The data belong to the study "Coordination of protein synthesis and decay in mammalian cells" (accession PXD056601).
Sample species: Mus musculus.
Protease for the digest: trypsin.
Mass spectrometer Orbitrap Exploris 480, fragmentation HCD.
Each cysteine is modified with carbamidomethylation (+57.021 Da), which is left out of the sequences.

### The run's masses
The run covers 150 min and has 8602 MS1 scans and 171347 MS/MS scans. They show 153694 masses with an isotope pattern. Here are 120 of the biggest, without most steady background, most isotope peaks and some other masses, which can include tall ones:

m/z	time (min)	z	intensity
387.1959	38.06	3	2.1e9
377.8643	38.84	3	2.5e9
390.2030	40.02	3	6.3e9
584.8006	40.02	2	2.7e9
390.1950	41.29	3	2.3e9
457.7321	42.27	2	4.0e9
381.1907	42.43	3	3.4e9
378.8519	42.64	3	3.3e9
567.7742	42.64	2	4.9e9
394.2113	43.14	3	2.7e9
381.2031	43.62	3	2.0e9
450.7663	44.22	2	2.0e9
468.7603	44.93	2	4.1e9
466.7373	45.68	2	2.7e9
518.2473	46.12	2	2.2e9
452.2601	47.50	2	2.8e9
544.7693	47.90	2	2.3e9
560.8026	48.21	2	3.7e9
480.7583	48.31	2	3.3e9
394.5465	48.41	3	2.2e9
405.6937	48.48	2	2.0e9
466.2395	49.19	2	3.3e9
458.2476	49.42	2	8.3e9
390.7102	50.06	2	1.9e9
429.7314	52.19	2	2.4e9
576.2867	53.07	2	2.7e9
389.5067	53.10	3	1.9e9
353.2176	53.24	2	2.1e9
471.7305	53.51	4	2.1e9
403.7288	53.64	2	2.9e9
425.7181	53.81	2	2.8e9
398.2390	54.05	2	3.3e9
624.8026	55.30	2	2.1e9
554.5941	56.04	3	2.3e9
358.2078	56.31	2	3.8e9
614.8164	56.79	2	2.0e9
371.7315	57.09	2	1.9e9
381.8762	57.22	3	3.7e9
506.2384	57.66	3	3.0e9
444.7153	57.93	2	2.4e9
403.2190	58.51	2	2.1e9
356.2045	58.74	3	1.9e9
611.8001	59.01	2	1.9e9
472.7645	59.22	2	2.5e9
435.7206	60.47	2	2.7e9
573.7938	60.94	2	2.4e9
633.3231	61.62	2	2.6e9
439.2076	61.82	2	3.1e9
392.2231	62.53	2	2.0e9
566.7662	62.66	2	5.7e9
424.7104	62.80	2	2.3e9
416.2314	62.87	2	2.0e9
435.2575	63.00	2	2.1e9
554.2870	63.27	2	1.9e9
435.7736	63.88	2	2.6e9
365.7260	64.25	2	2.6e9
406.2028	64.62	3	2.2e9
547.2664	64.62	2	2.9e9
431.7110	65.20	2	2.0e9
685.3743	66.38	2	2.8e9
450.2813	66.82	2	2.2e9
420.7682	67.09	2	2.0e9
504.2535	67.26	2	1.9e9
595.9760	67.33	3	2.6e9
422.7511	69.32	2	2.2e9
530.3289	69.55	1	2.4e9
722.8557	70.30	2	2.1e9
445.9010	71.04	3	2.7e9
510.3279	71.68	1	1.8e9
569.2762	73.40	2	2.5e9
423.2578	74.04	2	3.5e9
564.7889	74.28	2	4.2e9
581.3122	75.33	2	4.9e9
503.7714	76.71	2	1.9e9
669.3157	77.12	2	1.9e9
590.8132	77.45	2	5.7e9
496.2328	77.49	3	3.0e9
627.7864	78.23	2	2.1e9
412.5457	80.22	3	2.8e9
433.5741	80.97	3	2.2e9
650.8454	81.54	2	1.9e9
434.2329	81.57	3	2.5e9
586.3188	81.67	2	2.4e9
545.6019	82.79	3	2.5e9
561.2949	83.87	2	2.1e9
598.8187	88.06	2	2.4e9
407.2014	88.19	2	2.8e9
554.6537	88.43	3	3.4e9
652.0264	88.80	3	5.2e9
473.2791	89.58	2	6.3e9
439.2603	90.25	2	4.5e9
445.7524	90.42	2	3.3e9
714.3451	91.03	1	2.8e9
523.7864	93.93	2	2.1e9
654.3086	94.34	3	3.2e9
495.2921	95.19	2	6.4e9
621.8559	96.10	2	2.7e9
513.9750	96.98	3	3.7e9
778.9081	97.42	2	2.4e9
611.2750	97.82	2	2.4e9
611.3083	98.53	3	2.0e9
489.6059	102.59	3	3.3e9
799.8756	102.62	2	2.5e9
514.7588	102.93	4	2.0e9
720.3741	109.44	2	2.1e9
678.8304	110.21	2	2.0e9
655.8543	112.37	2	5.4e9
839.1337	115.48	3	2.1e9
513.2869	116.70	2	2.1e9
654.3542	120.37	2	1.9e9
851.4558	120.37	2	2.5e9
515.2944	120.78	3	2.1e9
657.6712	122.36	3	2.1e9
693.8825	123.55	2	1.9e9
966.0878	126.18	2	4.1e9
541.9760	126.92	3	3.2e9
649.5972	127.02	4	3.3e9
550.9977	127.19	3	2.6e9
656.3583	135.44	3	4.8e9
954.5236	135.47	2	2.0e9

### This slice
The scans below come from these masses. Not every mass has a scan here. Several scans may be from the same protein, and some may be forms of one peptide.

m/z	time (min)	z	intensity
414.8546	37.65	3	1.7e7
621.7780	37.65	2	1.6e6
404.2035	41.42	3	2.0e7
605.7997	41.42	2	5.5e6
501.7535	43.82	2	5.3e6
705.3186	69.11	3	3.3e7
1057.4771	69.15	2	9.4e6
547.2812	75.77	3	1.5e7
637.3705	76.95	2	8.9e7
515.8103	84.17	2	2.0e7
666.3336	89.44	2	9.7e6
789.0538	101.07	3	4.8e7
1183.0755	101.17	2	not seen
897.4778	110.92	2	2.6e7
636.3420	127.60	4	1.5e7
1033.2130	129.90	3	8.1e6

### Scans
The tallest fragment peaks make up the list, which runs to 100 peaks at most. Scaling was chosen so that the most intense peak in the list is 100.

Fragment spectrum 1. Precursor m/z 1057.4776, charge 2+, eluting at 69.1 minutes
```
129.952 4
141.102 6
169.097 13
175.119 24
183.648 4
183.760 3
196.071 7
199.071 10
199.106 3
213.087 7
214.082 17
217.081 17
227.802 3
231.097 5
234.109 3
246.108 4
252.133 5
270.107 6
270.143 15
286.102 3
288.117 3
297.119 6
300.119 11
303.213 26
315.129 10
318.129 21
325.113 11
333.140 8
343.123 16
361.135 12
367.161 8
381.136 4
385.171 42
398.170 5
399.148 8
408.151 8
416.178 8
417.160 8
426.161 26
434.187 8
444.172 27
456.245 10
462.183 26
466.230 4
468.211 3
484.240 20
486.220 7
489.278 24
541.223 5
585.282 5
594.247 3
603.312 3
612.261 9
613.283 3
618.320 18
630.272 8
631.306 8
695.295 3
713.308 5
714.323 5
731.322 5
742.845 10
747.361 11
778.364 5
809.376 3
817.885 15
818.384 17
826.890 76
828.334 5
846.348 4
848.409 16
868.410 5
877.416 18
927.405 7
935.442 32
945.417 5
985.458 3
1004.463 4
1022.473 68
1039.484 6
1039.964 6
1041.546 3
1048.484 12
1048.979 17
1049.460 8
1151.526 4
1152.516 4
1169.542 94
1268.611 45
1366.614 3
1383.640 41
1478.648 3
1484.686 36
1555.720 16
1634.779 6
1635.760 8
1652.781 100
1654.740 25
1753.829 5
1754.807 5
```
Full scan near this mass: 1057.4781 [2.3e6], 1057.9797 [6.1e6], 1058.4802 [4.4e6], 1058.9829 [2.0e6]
Fragment ions:
y1 +R	175.12
y2 +K	303.21
y4 +GE	489.28
y5 +E	618.32
y6 +E	747.36
y7 +T	848.41
y8 +S	935.44
y9 +S	1022.47
y10 +F	1169.54
y11 +V	1268.61
y12 +D	1383.64
y13 +T	1484.69
y13++	742.85
y14 +A	1555.72
y14++	778.36
y15 +P	1652.78
y15++	826.89
y16 +T	1753.83
y16++	877.42
y18++ +SE	985.46
b4	361.14
b5 +T	462.18
b7 +PA	630.27
b8 +T	731.32
b9 +D	846.35
b10 +V	945.42
y9-H2O	1004.46
y10-H2O	1151.53
y10-NH3	1152.52
y12-NH3	1366.61
y15-NH3	1635.76
y15-H2O++	817.89
y15-NH3++	818.38
y16-H2O++	868.41
b3-H2O	214.08
b4-H2O	343.12
b5-H2O	444.17
b6-H2O	541.22
b7-H2O	612.26
b8-H2O	713.31
b9-H2O	828.33
b10-H2O	927.41
a4	333.14
a5	434.19
int(PA-CO)	141.10
int(PA)	169.10
int(SE-H2O)	199.07
int(TP)	199.11
int(ET-H2O)	213.09
int(SE)	217.08
int(ET)	231.10
int(TPA-H2O)	252.13
int(ATD-H2O)	270.11
int(TPA)	270.14
int(ATD)	288.12
int(SET-H2O)	300.12
int(SET)	318.13
int(PATD)	385.17
int(TEEG)	417.16
int(PATDV)	484.24
int(PATDVF)	631.31
Peptide: GSSETPATDVFSSTEEGEKR, 99%
Source protein: 26S proteasome non-ATPase regulatory subunit 12 (Psmd12, Q9D8W5)

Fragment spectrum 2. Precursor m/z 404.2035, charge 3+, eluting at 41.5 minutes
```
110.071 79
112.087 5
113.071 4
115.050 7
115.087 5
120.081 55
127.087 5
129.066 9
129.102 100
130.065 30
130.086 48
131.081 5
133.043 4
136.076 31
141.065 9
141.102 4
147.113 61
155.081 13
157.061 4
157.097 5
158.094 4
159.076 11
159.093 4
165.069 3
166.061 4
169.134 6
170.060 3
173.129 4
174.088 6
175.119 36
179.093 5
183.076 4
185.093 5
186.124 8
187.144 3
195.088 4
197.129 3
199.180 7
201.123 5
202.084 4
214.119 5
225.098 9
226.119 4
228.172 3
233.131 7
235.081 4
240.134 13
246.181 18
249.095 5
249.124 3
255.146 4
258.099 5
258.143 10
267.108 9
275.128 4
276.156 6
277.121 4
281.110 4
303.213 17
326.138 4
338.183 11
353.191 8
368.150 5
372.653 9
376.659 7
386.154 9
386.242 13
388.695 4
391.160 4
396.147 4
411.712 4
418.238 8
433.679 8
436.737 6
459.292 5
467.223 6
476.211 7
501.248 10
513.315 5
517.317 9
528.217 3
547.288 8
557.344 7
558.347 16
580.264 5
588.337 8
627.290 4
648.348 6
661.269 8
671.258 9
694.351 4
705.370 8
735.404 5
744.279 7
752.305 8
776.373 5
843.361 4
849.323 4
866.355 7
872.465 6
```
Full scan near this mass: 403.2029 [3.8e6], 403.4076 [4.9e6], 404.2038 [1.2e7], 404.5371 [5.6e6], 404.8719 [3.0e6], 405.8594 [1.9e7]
Fragment ions:
y1 +K	147.11
y2 +V	246.18
y3++ +V	173.13
y4 +N	459.29
y5 +E	588.34
y6 +F	735.40
y7 +H	872.47
y7++	436.74
b2 +NS	202.08
b6	752.31
b6++	376.66
b7 +N	866.36
b7++	433.68
y1-H2O	129.10
y1-NH3	130.09
y2-H2O	228.17
b6-NH3++	368.15
b7-NH3	849.32
a2	174.09
int(FEN)	391.16
int(HFEN)	528.22
Imm-H	110.07
Imm-F	120.08
Peptide: NSHHFENVVK, 99%
Source protein: Gamma-glutamyl hydrolase (Ggh, Q9Z0L8)

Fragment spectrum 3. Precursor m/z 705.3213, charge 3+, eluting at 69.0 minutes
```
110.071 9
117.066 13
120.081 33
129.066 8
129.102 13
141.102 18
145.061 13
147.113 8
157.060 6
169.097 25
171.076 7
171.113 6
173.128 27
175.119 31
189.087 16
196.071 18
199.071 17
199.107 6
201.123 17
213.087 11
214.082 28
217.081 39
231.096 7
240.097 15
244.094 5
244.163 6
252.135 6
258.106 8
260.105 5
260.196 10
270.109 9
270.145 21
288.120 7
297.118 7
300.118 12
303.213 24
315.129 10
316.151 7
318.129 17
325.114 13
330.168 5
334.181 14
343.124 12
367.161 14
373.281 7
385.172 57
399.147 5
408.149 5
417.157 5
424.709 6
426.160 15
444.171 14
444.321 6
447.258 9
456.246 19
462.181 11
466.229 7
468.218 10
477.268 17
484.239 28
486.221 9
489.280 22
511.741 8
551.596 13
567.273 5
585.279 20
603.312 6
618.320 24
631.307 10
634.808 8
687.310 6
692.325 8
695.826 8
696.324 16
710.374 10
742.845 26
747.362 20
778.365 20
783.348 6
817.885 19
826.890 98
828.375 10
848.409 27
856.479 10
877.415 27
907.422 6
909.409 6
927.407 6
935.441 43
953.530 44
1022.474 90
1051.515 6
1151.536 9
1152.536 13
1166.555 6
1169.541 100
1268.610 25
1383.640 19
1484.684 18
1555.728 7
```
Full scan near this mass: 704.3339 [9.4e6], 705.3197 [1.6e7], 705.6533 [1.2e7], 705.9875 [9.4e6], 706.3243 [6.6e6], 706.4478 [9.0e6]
Same neutral mass as scan 1, in a different charge state and at about the same time. Shared peaks include scan 1's y11, y12, y13, y13++, y14, y14++, y15++ and y16++.
Fragment ions:
y1 +R	175.12
y2 +K	303.21
y4 +GE	489.28
y5 +E	618.32
y6 +E	747.36
y7 +T	848.41
y7++	424.71
y8 +S	935.44
y9 +S	1022.47
y9++	511.74
y10 +F	1169.54
y10++	585.28
y11 +V	1268.61
y11++	634.81
y12 +D	1383.64
y12++	692.33
y13 +T	1484.68
y13++	742.85
y14 +A	1555.73
y14++	778.37
y15++ +P	826.89
y16++ +T	877.42
b2 +GS	145.06
b5 +SET	462.18
y10-H2O	1151.54
y15-H2O++	817.89
b3-H2O	214.08
b4-H2O	343.12
b5-H2O	444.17
b10-H2O	927.41
a2	117.07
int(PA-CO)	141.10
int(PA)	169.10
int(ST-H2O)	171.08
int(TP-CO)	171.11
int(ST)	189.09
int(SE-H2O)	199.07
int(TP)	199.11
int(ET-H2O)	213.09
int(SE)	217.08
int(ET)	231.10
int(TPA-H2O)	252.14
int(ATD-H2O)	270.11
int(TPA)	270.15
int(ATD)	288.12
int(SET-H2O)	300.12
int(TDV)	316.15
int(SET)	318.13
int(PATD)	385.17
int(TEEG)	417.16
int(PATDV)	484.24
int(PATDVF)	631.31
Imm-F	120.08
y10-H2O isotope	1152.54
Peptide: GSSETPATDVFSSTEEGEKR, 99%
Source protein: 26S proteasome non-ATPase regulatory subunit 12 (Psmd12, Q9D8W5)

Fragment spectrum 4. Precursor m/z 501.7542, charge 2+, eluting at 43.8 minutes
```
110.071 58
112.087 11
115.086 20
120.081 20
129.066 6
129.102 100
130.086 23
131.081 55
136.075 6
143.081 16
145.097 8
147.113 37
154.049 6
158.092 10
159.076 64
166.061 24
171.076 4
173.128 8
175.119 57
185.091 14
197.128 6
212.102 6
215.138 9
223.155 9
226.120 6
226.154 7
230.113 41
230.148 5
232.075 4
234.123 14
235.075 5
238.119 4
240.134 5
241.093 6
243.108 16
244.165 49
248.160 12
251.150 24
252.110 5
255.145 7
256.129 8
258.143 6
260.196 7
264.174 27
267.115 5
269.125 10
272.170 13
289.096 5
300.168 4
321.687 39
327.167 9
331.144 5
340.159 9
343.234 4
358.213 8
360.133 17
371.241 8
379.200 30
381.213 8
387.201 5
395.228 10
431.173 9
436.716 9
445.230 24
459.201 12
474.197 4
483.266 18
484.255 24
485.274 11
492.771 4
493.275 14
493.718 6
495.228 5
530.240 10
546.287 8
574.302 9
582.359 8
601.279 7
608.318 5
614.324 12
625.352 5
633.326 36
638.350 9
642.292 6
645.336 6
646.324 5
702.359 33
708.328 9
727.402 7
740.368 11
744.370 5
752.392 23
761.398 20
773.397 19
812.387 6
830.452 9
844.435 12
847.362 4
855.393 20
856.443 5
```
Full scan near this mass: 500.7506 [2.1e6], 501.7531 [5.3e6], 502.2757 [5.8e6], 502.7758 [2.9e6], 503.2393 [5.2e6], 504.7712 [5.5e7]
Fragment ions:
y1 +K	147.11
y2 +P	244.17
y3 +V	343.23
y5 +CA	574.30
y6 +A	645.34
y7 +G	702.36
y8 +A	773.40
y8++	387.20
y9 +A	844.44
b2 +SA	159.08
b3 +A	230.11
y1-H2O	129.10
y1-NH3	130.09
y2-H2O	226.15
b3-H2O	212.10
b5-H2O	340.16
a2	131.08
int(GAC)	289.10
int(CAV)	331.14
int(AGAC)	360.13
Peptide: SAAAGACAVPK, 99%
Source protein: HAUS augmin-like complex subunit 8 (Haus8, Q99L00)
Likely interfering peptide: IHNGSVFTK, 2+, precursor 501.77. Ions: y2 248.16, b2 251.15, y3 395.23, b6 608.32, y6 638.35, y7 752.39

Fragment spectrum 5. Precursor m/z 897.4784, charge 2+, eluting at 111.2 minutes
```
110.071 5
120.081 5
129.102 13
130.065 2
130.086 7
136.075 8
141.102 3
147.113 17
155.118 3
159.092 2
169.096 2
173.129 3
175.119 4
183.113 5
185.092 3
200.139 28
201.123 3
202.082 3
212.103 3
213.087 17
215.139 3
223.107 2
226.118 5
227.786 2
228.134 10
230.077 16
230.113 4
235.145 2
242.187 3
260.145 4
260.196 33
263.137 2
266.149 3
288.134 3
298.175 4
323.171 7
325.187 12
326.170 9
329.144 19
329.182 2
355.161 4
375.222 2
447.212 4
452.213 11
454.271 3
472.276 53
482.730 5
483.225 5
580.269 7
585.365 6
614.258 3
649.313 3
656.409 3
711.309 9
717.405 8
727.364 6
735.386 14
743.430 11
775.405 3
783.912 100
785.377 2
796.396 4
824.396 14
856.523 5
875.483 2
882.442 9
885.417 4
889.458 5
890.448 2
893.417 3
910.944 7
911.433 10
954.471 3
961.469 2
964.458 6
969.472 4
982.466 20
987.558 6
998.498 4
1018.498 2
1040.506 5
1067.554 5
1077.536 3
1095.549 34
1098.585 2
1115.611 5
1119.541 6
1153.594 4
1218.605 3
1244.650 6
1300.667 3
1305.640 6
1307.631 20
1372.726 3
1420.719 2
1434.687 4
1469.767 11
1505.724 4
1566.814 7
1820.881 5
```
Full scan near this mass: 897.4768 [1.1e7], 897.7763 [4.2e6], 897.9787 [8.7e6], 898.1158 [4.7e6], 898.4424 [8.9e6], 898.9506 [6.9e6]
Fragment ions:
y1 +K	147.11
y2 +I	260.20
y3 +D	375.22
y4 +P	472.28
y5 +L	585.37
y7 +SA	743.43
y9 +MI	987.56
y10 +Q	1115.61
y11 +E	1244.65
y13 +PQ	1469.77
y13++	735.39
y14 +P	1566.81
y14++	783.91
b2 +NL	228.13
b3 +P	325.19
y1-H2O	129.10
y1-NH3	130.09
y2-H2O	242.19
y4-H2O	454.27
y10-NH3	1098.59
y14-NH3++	775.41
b12-NH3	1305.64
a2	200.14
int(IS-CO)	173.13
int(IS-H2O)	183.11
int(PD-CO)	185.09
int(IS)	201.12
int(PD)	213.09
int(PQ)	226.12
int(PPQ)	323.17
int(LPD)	326.17
int(PQE)	355.16
int(PPQE)	452.21
int(PPQEQ)	580.27
int(PQEQM)	614.26
int(PPQEQM)	711.31
Peptide: NLPPQEQMISALPDIK, 99%
Source protein: Protein phosphatase 1G (Ppm1g, Q61074)
Likely interfering peptide: NDVITVQTPAFAESVTEGDVRWEK, 3+, precursor 897.78. Ions: b2 230.08, b3 329.14, y5 717.41, y7 889.46, y8 1018.50, y9 1119.54, y10 1218.61, y12 1434.69, y13 1505.72, y16 1820.88

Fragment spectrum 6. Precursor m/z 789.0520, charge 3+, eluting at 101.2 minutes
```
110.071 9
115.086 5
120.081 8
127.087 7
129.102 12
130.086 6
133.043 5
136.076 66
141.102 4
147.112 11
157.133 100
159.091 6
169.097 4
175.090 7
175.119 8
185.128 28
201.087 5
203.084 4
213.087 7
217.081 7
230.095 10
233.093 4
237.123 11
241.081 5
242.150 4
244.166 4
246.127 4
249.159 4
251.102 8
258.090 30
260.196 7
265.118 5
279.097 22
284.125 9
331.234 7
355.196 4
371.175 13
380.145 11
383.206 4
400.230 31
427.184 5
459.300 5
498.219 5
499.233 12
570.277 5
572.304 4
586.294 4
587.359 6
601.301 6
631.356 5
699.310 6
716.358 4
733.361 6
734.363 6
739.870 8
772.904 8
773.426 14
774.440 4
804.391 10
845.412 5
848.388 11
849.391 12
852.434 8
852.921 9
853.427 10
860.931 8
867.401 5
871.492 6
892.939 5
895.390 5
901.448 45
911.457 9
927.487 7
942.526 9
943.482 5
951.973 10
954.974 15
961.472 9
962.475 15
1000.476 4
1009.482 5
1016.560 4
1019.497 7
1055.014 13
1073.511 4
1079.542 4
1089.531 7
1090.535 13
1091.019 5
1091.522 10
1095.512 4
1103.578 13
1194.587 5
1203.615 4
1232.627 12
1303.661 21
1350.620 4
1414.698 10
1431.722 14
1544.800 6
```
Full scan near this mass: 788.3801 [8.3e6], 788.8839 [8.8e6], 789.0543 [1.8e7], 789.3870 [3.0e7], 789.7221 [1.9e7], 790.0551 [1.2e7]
Fragment ions:
y1 +K	147.11
y2 +L	260.20
y3 +A	331.23
y6 +WQQ	773.43
y8 +DK	1016.56
y9 +S	1103.58
y10 +E	1232.63
y11 +A	1303.66
y12 +Q	1431.72
y12++	716.36
y13 +I	1544.80
y13++	772.90
y14++ +C	852.92
y15++ +P	901.45
y16++ +T	951.97
y17++ +D	1009.48
y18++ +Y	1091.02
b2 +AI	185.13
y1-H2O	129.10
y1-NH3	130.09
y12-NH3	1414.70
y15-NH3++	892.94
y17-H2O++	1000.48
a2	157.13
int(AE)	201.09
int(DT)	217.08
int(PC-CO)	230.10
int(IQ)	242.15
int(YD-CO)	251.10
int(PC)	258.09
int(YD)	279.10
int(PCI)	371.18
int(YDT)	380.15
int(PCIQ)	499.23
int(PCIQAE)	699.31
Imm-C(cam)	133.04
Imm-Y	136.08
Imm-W	159.09
y14++ isotope	853.43
y18++ isotope	1091.52
Peptide: AIYDTPCIQAESDKWQQALK, 99%
Source protein: 26S proteasome non-ATPase regulatory subunit 12 (Psmd12, Q9D8W5)
Likely interfering peptide: AMGNLQIDFADPQR, 2+, precursor 788.38. Ions: y1 175.12, b2 203.08, y3 400.23, y5 586.29, y6 733.36, y7 848.39, y8 961.47, y9 1089.53

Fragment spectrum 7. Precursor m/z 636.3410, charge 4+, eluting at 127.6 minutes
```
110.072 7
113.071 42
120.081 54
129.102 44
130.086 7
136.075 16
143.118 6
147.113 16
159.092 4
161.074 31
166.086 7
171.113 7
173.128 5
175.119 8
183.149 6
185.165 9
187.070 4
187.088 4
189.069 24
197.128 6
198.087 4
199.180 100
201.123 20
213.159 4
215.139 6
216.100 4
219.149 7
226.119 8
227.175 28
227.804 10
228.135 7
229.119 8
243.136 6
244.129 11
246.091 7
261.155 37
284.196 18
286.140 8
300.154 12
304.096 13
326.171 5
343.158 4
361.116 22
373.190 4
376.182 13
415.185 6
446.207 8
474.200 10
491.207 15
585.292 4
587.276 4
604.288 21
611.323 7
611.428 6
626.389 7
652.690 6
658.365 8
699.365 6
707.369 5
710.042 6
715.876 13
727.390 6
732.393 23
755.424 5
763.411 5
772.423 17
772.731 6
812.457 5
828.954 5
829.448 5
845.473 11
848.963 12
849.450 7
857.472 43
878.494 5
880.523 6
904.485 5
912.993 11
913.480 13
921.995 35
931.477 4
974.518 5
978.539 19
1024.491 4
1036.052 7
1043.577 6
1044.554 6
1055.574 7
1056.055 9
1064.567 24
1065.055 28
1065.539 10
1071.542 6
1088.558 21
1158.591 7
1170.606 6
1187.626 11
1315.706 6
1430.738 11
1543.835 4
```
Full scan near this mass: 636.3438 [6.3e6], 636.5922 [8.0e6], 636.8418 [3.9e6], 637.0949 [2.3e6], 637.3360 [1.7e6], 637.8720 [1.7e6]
Fragment ions:
y1 +K	147.11
y2 +N	261.16
y3 +D	376.18
y4 +D	491.21
y5 +L	604.29
y6 +K	732.39
y7 +L	845.47
y8 +E	974.52
y9 +N	1088.56
y10 +V	1187.63
y11 +K	1315.71
y11++	658.37
y12 +D	1430.74
y12++	715.88
y13 +I	1543.84
y13++	772.42
y14++ +L	828.95
y15++ +G	857.47
y16++ +E	922.00
y17++ +I	978.54
y17+++	652.69
y18++ +D	1036.05
y19++ +G	1064.57
y19+++	710.04
y21++ +GM	1158.59
y21+++	772.73
b2 +LL	227.18
b3 +G	284.20
b6 +MGD	587.28
b16++	849.45
y1-H2O	129.10
y1-NH3	130.09
y2-NH3	244.13
y9-NH3	1071.54
y10-NH3	1170.61
y12-NH3++	707.37
y13-H2O++	763.41
y15-NH3++	848.96
y16-H2O++	912.99
y16-NH3++	913.48
y19-NH3++	1056.06
a2	199.18
int(LG-CO)	143.12
int(GM-CO)	161.07
int(LG)	171.11
int(EG)	187.07
int(GM)	189.07
int(DI-CO)	201.12
int(IE-CO)	215.14
int(DI)	229.12
int(IE)	243.14
int(GMG)	246.09
int(GDI)	286.14
int(IEG)	300.15
int(MGD)	304.10
int(GMGD)	361.12
int(GDIE)	415.19
Peptide: LLGMGDIEGLIDKVNELKLDDNK, 99%
Source protein: a variant or close relative of Signal recognition particle subunit SRP54 (Srp54, P14576)

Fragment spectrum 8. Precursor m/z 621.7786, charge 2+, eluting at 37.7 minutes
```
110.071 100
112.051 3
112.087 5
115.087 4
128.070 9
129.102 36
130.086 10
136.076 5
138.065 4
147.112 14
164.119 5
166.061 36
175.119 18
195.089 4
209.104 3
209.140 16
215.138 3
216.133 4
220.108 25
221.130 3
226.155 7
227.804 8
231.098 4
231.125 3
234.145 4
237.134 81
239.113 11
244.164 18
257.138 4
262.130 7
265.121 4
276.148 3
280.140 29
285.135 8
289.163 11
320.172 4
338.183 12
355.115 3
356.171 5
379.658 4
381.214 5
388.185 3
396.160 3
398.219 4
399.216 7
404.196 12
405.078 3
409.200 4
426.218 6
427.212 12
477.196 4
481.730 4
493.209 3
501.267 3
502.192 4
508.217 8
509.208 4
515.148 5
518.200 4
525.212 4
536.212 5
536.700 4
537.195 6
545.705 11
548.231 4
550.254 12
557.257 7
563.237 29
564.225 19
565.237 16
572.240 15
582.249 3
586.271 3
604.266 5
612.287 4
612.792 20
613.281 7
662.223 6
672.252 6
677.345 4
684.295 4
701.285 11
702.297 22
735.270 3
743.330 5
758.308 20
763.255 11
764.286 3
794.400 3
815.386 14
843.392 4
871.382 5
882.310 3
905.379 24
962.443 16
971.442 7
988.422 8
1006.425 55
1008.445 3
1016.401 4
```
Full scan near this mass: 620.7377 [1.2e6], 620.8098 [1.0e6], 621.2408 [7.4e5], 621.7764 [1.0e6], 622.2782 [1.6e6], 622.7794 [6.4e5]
Fragment ions:
y1 +K	147.11
y2 +P	244.16
y3 +C	404.20
y4 +C	564.23
y5 +H	701.29
y6 +G	758.31
y6++	379.66
y7 +F	905.38
y8 +T	1006.43
y9++ +H	572.24
b2 +VH	237.13
b3 +T	338.18
y1-H2O	129.10
y1-NH3	130.09
y2-H2O	226.16
y8-H2O	988.42
y9-H2O++	563.24
b3-H2O	320.17
a2	209.14
int(GH)	195.09
int(HT)	239.11
int(GHC)	355.12
int(GHCC)	515.15
Imm-H	110.07
Peptide: VHTFGHCCPK, 99%
Source protein: Adenylosuccinate lyase (Adsl, P54822)

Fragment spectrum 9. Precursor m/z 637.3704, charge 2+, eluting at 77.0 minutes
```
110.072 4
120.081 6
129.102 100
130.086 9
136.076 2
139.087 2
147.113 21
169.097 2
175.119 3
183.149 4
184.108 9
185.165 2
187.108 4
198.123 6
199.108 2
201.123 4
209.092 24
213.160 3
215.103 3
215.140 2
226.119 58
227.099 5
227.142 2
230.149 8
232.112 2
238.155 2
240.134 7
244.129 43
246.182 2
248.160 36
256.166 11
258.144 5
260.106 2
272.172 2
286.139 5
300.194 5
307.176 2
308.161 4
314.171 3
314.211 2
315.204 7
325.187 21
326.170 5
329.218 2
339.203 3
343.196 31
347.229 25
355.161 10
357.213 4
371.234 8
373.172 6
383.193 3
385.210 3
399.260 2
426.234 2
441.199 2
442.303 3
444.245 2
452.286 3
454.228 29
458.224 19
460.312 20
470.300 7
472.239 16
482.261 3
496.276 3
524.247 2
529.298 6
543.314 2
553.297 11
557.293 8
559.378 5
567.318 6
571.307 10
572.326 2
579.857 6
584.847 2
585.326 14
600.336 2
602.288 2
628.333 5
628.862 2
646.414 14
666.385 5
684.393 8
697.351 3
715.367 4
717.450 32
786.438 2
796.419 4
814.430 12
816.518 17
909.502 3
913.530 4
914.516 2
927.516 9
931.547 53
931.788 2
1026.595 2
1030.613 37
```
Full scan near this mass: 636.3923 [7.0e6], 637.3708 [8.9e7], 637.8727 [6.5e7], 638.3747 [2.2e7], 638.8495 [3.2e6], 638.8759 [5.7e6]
Fragment ions:
y1 +K	147.11
y2 +T	248.16
y3 +V	347.23
y4 +I	460.31
y5 +V	559.38
y6 +S	646.41
y7 +A	717.45
y8 +V	816.52
y9 +D	931.55
y10 +V	1030.61
y11++ +K	579.86
b2 +DK	244.13
b3 +V	343.20
b4 +D	458.22
b5 +V	557.29
b6 +A	628.33
b7 +S	715.37
b8 +V	814.43
b9 +I	927.52
y1-H2O	129.10
y1-NH3	130.09
y2-H2O	230.15
y3-H2O	329.22
y4-H2O	442.30
y9-H2O	913.53
y9-NH3	914.52
b2-H2O	226.12
b3-H2O	325.19
b3-NH3	326.17
b4-NH3	441.20
b7-H2O	697.35
b8-H2O	796.42
b9-H2O	909.50
a3	315.20
a5	529.30
a6	600.34
a8	786.44
precursor-NH3++	628.86
int(SV-H2O)	169.10
int(VI-CO)	185.17
int(SV)	187.11
int(VT)	201.12
int(VI)	213.16
int(VD)	215.10
int(VAS-H2O)	240.13
int(VAS)	258.14
int(DVA)	286.14
int(SVI)	300.19
int(VDV)	314.17
int(VASV)	357.21
int(DVAS)	373.17
int(VDVA)	385.21
int(SVIV)	399.26
Peptide: DKVDVASVIVTK, 99%
Source protein: Signal recognition particle subunit SRP54 (Srp54, P14576)

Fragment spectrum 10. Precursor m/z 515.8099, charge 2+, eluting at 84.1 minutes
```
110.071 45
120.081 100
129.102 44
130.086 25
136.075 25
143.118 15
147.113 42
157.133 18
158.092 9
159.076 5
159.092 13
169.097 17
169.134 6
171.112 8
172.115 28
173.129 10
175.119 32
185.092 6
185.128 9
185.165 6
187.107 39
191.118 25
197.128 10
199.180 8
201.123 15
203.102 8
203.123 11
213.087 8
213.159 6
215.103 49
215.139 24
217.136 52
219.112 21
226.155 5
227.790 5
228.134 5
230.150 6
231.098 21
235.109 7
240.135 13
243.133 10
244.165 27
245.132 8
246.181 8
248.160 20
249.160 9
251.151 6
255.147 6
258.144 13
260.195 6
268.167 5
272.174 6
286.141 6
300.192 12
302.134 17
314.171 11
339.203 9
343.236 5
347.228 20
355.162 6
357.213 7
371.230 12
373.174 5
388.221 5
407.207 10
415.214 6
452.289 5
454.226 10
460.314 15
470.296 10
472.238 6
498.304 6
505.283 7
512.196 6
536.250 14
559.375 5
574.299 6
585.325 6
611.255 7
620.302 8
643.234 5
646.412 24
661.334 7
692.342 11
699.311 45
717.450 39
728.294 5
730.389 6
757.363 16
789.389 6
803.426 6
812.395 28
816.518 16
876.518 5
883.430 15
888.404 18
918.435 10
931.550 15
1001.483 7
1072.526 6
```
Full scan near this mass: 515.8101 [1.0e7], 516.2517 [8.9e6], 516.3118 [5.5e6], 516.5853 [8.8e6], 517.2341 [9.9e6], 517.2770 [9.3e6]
Against scan 9, the neutral mass is about 243.12 Da lighter. Recurring here: that scan's y2, y3, y4, y5, y6, y7, y8 and y9. Shifted by that mass: that scan's b4 to 215.10 (b2 here), b5 to 314.17 (b3 here), b7 to 472.24 (b5 here).
Fragment ions:
y1 +K	147.11
y2 +T	248.16
y3 +V	347.23
y4 +I	460.31
y5 +V	559.38
y6 +S	646.41
y7 +A	717.45
y8 +V	816.52
y9 +D	931.55
b2 +VD	215.10
b3 +V	314.17
b5 +AS	472.24
y1-H2O	129.10
y1-NH3	130.09
y2-H2O	230.15
b5-H2O	454.23
a2	187.11
int(VAS-H2O)	240.14
int(VAS)	258.14
int(DVA)	286.14
int(SVI)	300.19
int(VASV)	357.21
int(ASVI)	371.23
int(DVAS)	373.17
Peptide: VDVASVIVTK, 99%
Source protein: Signal recognition particle subunit SRP54 (Srp54, P14576)
Likely interfering peptide: MLTEAIMHDCVVK, 3+, precursor 516.25. Ions: b2 245.13, y2 246.18, y4 505.28, y6 757.36, y7 888.40, y8 1001.48, y9 1072.53

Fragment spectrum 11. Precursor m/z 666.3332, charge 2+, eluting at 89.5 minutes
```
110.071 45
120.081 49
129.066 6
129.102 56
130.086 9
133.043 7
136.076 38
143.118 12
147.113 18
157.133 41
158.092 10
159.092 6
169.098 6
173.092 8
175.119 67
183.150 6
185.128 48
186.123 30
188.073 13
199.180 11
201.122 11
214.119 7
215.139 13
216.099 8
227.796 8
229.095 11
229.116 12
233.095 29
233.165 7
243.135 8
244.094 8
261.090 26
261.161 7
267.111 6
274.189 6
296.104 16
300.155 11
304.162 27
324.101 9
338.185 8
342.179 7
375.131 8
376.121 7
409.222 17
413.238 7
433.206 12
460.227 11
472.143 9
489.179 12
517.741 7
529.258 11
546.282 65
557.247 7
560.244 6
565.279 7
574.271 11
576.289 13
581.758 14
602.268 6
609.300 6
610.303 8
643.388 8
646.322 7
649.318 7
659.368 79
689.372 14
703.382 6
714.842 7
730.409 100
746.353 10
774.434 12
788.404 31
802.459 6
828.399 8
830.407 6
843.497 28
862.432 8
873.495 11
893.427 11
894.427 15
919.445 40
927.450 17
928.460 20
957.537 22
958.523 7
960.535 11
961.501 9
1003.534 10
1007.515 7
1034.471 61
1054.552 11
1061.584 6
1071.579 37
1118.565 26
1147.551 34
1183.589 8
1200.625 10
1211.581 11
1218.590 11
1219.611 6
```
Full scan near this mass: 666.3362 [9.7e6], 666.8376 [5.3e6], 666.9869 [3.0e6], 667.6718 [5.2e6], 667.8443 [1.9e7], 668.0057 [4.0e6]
Fragment ions:
y1 +R	175.12
y2 +E	304.16
y3 +E	433.21
y4 +L	546.28
y5 +L	659.37
y6 +A	730.41
y7 +L	843.50
y8 +N	957.54
y9 +N	1071.58
y10 +E	1200.63
b2 +ME	261.09
b3 +N	375.13
b4 +N	489.18
b5 +L	602.27
y1-NH3	158.09
y4-NH3	529.26
y7-H2O++	413.24
y9-NH3	1054.55
y10-NH3	1183.59
b4-NH3	472.14
a2	233.10
int(NNL)	342.18
Peptide: MENNLALLEER, 99%
Source protein: HAUS augmin-like complex subunit 8 (Haus8, Q99L00)
Likely interfering peptide: LALDMEIHAYR, 2+, precursor 666.34. Ions: b2 185.13, y2 338.19, y3 409.22, y6 788.40, y7 919.45, y8 1034.47, y9 1147.55, y10 1218.59

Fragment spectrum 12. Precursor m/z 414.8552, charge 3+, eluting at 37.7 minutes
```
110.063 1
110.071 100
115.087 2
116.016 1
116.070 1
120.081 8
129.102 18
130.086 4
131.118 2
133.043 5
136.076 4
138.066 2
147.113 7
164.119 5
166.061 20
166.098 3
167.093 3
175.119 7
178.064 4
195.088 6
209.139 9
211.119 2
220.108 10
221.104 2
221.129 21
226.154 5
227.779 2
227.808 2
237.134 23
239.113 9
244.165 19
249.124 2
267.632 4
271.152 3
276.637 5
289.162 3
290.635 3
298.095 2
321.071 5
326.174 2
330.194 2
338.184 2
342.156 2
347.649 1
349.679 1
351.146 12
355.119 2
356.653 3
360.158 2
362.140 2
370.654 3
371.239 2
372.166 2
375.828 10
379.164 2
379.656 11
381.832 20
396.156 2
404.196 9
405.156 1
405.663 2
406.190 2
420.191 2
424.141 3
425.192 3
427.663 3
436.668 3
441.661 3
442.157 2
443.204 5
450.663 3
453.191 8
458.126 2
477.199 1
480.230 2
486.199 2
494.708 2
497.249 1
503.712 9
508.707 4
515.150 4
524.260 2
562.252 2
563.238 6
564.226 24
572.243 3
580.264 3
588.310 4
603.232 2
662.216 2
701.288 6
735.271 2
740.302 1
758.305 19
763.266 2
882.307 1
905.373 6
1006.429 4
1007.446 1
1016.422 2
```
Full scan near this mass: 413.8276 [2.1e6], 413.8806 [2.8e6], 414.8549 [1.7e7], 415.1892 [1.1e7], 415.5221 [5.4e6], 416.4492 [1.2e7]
The same neutral mass as scan 8, in a different charge state and at about the same time. The peaks in common include scan 8's y3, y4, y5, y6, y6++, y7, y8 and y9++.
Fragment ions:
y1 +K	147.11
y2 +P	244.17
y3 +C	404.20
y4 +C	564.23
y5 +H	701.29
y5++	351.15
y6 +G	758.31
y6++	379.66
y7 +F	905.37
y7++	453.19
y8 +T	1006.43
y8++	503.71
y9++ +H	572.24
y9+++	381.83
b2 +VH	237.13
b3 +T	338.18
y1-H2O	129.10
y1-NH3	130.09
y2-H2O	226.15
y8-H2O++	494.71
y9-H2O++	563.24
b5-H2O	524.26
a2	209.14
int(GH-CO)	167.09
int(GH)	195.09
int(HT-CO)	211.12
int(HT-H2O)	221.10
int(TF-CO)	221.13
int(HT)	239.11
int(TF)	249.12
int(HC)	298.10
int(CC)	321.07
int(FGH)	342.16
int(GHC)	355.12
int(HTFG)	443.20
int(HCC)	458.13
int(GHCC)	515.15
Imm-H	110.07
Imm-F	120.08
Imm-C(cam)	133.04
Peptide: VHTFGHCCPK, 99%
Source protein: Adenylosuccinate lyase (Adsl, P54822)

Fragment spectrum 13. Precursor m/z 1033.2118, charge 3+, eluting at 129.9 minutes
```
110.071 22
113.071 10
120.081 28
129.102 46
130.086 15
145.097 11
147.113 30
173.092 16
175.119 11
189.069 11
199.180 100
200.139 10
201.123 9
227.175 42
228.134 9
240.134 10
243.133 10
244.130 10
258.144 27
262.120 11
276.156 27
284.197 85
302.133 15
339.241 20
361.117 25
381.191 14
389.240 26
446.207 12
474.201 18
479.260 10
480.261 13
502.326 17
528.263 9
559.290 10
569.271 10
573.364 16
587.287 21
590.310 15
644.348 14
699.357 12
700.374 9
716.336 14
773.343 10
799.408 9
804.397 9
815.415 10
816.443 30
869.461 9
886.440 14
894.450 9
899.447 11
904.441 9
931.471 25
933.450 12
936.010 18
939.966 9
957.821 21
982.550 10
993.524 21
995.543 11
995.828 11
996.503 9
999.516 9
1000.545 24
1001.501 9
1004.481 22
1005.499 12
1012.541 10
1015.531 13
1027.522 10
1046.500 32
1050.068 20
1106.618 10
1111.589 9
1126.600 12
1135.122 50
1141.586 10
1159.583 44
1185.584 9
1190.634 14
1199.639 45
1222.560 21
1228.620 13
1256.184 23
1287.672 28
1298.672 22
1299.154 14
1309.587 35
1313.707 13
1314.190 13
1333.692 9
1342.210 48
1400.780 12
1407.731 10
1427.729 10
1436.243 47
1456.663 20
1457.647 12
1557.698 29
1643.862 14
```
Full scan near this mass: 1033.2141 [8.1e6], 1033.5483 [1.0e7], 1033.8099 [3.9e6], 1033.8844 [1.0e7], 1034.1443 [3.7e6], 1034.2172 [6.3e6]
Fragment ions:
y1 +K	147.11
y2 +E	276.16
y3 +I	389.24
y4 +L	502.33
y5 +A	573.36
y7 +NE	816.44
y8 +D	931.47
y9 +D	1046.50
y10 +L	1159.58
y11 +K	1287.67
y11++	644.35
y12 +L	1400.78
y14 +NE	1643.86
y16++ +KV	936.01
y17++ +D	993.52
y18++ +I	1050.07
y19++ +L	1106.62
y20++ +G	1135.12
y21++ +E	1199.64
y22++ +I	1256.18
y23++ +D	1313.71
y24++ +G	1342.21
y25++ +M	1407.73
y26++ +G	1436.24
b2 +LL	227.18
b3 +G	284.20
b6 +MGD	587.29
b7 +I	700.37
b9 +EG	886.44
b10 +L	999.52
b21++	1141.59
b24++ +NEA	1298.67
y1-H2O	129.10
y1-NH3	130.09
y2-H2O	258.14
y7-NH3	799.41
y20-NH3++	1126.60
y21-H2O++	1190.63
y24-NH3++	1333.69
y26-NH3++	1427.73
b6-H2O	569.27
a2	199.18
a6	559.29
precursor-NH3+++	1027.52
int(GM)	189.07
int(IE)	243.13
int(DK)	244.13
int(GMGD)	361.12
Peptide: LLGMGDIEGLIDKVNELKLDDNEALIEK, 99%
Source protein: Signal recognition particle subunit SRP54 (Srp54, P14576)

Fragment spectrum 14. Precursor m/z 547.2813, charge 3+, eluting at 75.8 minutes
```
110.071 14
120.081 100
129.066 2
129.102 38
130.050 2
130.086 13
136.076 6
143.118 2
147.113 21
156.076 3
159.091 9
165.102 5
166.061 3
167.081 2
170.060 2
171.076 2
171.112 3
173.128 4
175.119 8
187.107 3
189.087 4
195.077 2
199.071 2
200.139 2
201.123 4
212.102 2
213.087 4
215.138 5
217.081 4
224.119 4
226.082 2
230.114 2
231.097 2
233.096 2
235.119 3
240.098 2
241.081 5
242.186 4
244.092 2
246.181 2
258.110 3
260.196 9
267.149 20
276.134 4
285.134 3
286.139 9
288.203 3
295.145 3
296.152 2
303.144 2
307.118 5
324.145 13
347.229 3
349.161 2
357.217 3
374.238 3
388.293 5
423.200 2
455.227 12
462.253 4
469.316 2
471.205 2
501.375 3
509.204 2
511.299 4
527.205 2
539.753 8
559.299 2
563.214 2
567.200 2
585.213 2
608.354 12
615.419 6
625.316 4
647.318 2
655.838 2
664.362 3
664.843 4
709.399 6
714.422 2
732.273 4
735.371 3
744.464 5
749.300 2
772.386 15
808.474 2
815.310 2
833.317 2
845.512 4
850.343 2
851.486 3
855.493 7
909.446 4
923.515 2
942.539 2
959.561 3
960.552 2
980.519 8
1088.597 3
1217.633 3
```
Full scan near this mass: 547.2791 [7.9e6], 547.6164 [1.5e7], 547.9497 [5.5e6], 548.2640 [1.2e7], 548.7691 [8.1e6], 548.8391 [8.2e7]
Fragment ions:
y1 +K	147.11
y2 +L	260.20
y3 +K	388.29
y4 +L	501.38
y5 +N	615.42
y6 +E	744.46
y7 +T	845.51
y8 +N	959.56
y9 +E	1088.60
y10 +E	1217.63
b2 +FF	295.15
b3 +Q	423.20
y1-H2O	129.10
y1-NH3	130.09
y2-H2O	242.19
y8-NH3	942.54
y11-NH3++	664.84
a2	267.15
int(NLKL)	469.32
Imm-F	120.08
Peptide: FFQEENTENLKLK, 99%
Source protein: 26S proteasome non-ATPase regulatory subunit 12 (Psmd12, Q9D8W5)
Likely interfering peptide: WHFYDTVK, 2+, precursor 548.26. Ions: y2 246.18, b2 324.15, y3 347.23, y4 462.25, y5 625.32, b5 749.30, y6 772.39, y7 909.45

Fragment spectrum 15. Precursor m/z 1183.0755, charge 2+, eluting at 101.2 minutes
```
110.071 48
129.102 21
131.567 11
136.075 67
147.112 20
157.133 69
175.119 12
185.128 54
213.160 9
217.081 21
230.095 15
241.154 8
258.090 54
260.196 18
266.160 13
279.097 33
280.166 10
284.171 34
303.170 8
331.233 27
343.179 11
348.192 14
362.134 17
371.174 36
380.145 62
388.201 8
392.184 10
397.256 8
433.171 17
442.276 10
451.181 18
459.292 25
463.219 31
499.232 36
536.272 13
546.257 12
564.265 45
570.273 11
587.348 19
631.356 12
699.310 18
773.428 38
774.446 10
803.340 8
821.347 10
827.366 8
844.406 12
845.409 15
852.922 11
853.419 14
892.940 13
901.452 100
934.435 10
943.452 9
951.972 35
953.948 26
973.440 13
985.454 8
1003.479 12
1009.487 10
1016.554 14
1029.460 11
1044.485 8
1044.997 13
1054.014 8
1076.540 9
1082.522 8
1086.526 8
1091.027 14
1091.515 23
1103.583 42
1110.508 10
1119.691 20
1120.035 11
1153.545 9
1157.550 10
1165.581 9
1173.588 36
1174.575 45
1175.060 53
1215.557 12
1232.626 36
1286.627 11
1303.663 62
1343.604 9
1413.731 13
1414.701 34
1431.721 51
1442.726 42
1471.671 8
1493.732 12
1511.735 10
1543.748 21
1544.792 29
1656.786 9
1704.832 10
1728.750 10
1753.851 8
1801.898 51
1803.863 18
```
Same neutral mass as scan 6, in a different charge state and at about the same time. The peaks in common include that scan's y11, y12, y13, y14++, y15++, y16++, y17++ and y18++.
Fragment ions:
y1 +K	147.11
y2 +L	260.20
y3 +A	331.23
y4 +Q	459.29
y5 +Q	587.35
y6 +W	773.43
y8 +DK	1016.55
y9 +S	1103.58
y10 +E	1232.63
y11 +A	1303.66
y12 +Q	1431.72
y13 +I	1544.79
y14 +C	1704.83
y14++	852.92
y15 +P	1801.90
y15++	901.45
y16++ +T	951.97
y17++ +D	1009.49
y18++ +Y	1091.03
b2 +AI	185.13
b3 +Y	348.19
b4 +D	463.22
b5 +T	564.27
b7 +PC	821.35
b8 +I	934.44
y1-H2O	129.10
y11-NH3	1286.63
y12-NH3	1414.70
y14-NH3++	844.41
y15-NH3++	892.94
y16-NH3++	943.45
b5-H2O	546.26
b7-H2O	803.34
b9-H2O	1044.49
a2	157.13
a5	536.27
precursor-NH3++	1174.58
int(DT)	217.08
int(PC-CO)	230.10
int(PC)	258.09
int(YD)	279.10
int(YDT-H2O)	362.13
int(PCI)	371.17
int(YDT)	380.15
int(IYD)	392.18
int(PCIQ)	499.23
int(PCIQA)	570.27
int(PCIQAE)	699.31
Imm-Y	136.08
y14++ isotope	853.42
Peptide: AIYDTPCIQAESDKWQQALK, 99%
Source protein: 26S proteasome non-ATPase regulatory subunit 12 (Psmd12, Q9D8W5)

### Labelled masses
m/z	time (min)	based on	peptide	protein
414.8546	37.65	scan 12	VHTFGHCCPK	Adsl
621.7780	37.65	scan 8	VHTFGHCCPK	Adsl
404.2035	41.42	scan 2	NSHHFENVVK	Ggh
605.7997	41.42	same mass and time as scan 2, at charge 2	NSHHFENVVK	Ggh
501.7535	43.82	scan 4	SAAAGACAVPK	Haus8
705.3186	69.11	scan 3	GSSETPATDVFSSTEEGEKR	Psmd12
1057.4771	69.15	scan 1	GSSETPATDVFSSTEEGEKR	Psmd12
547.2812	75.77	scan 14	FFQEENTENLKLK	Psmd12
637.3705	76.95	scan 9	DKVDVASVIVTK	Srp54
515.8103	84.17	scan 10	VDVASVIVTK	Srp54
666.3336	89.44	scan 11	MENNLALLEER	Haus8
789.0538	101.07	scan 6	AIYDTPCIQAESDKWQQALK	Psmd12
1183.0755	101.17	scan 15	AIYDTPCIQAESDKWQQALK	Psmd12
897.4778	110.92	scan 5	NLPPQEQMISALPDIK	Ppm1g
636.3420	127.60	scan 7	LLGMGDIEGLIDKVNELKLDDNK	a variant or close relative of Srp54
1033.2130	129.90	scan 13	LLGMGDIEGLIDKVNELKLDDNEALIEK	Srp54

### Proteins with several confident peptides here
- Scans 1, 3, 6, 14 and 15: 3 peptides of 26S proteasome non-ATPase regulatory subunit 12 (Psmd12, Q9D8W5). These scans cover residues 213-225, 249-268 and 331-350 of its 456 residues.
- Scans 4 and 11: 2 peptides of HAUS augmin-like complex subunit 8 (Haus8, Q99L00). These scans cover residues 12-22 and 163-173 of its 373 residues.
- Scans 7, 9, 10 and 13: 4 peptides of Signal recognition particle subunit SRP54 (Srp54, P14576) or of its close relatives.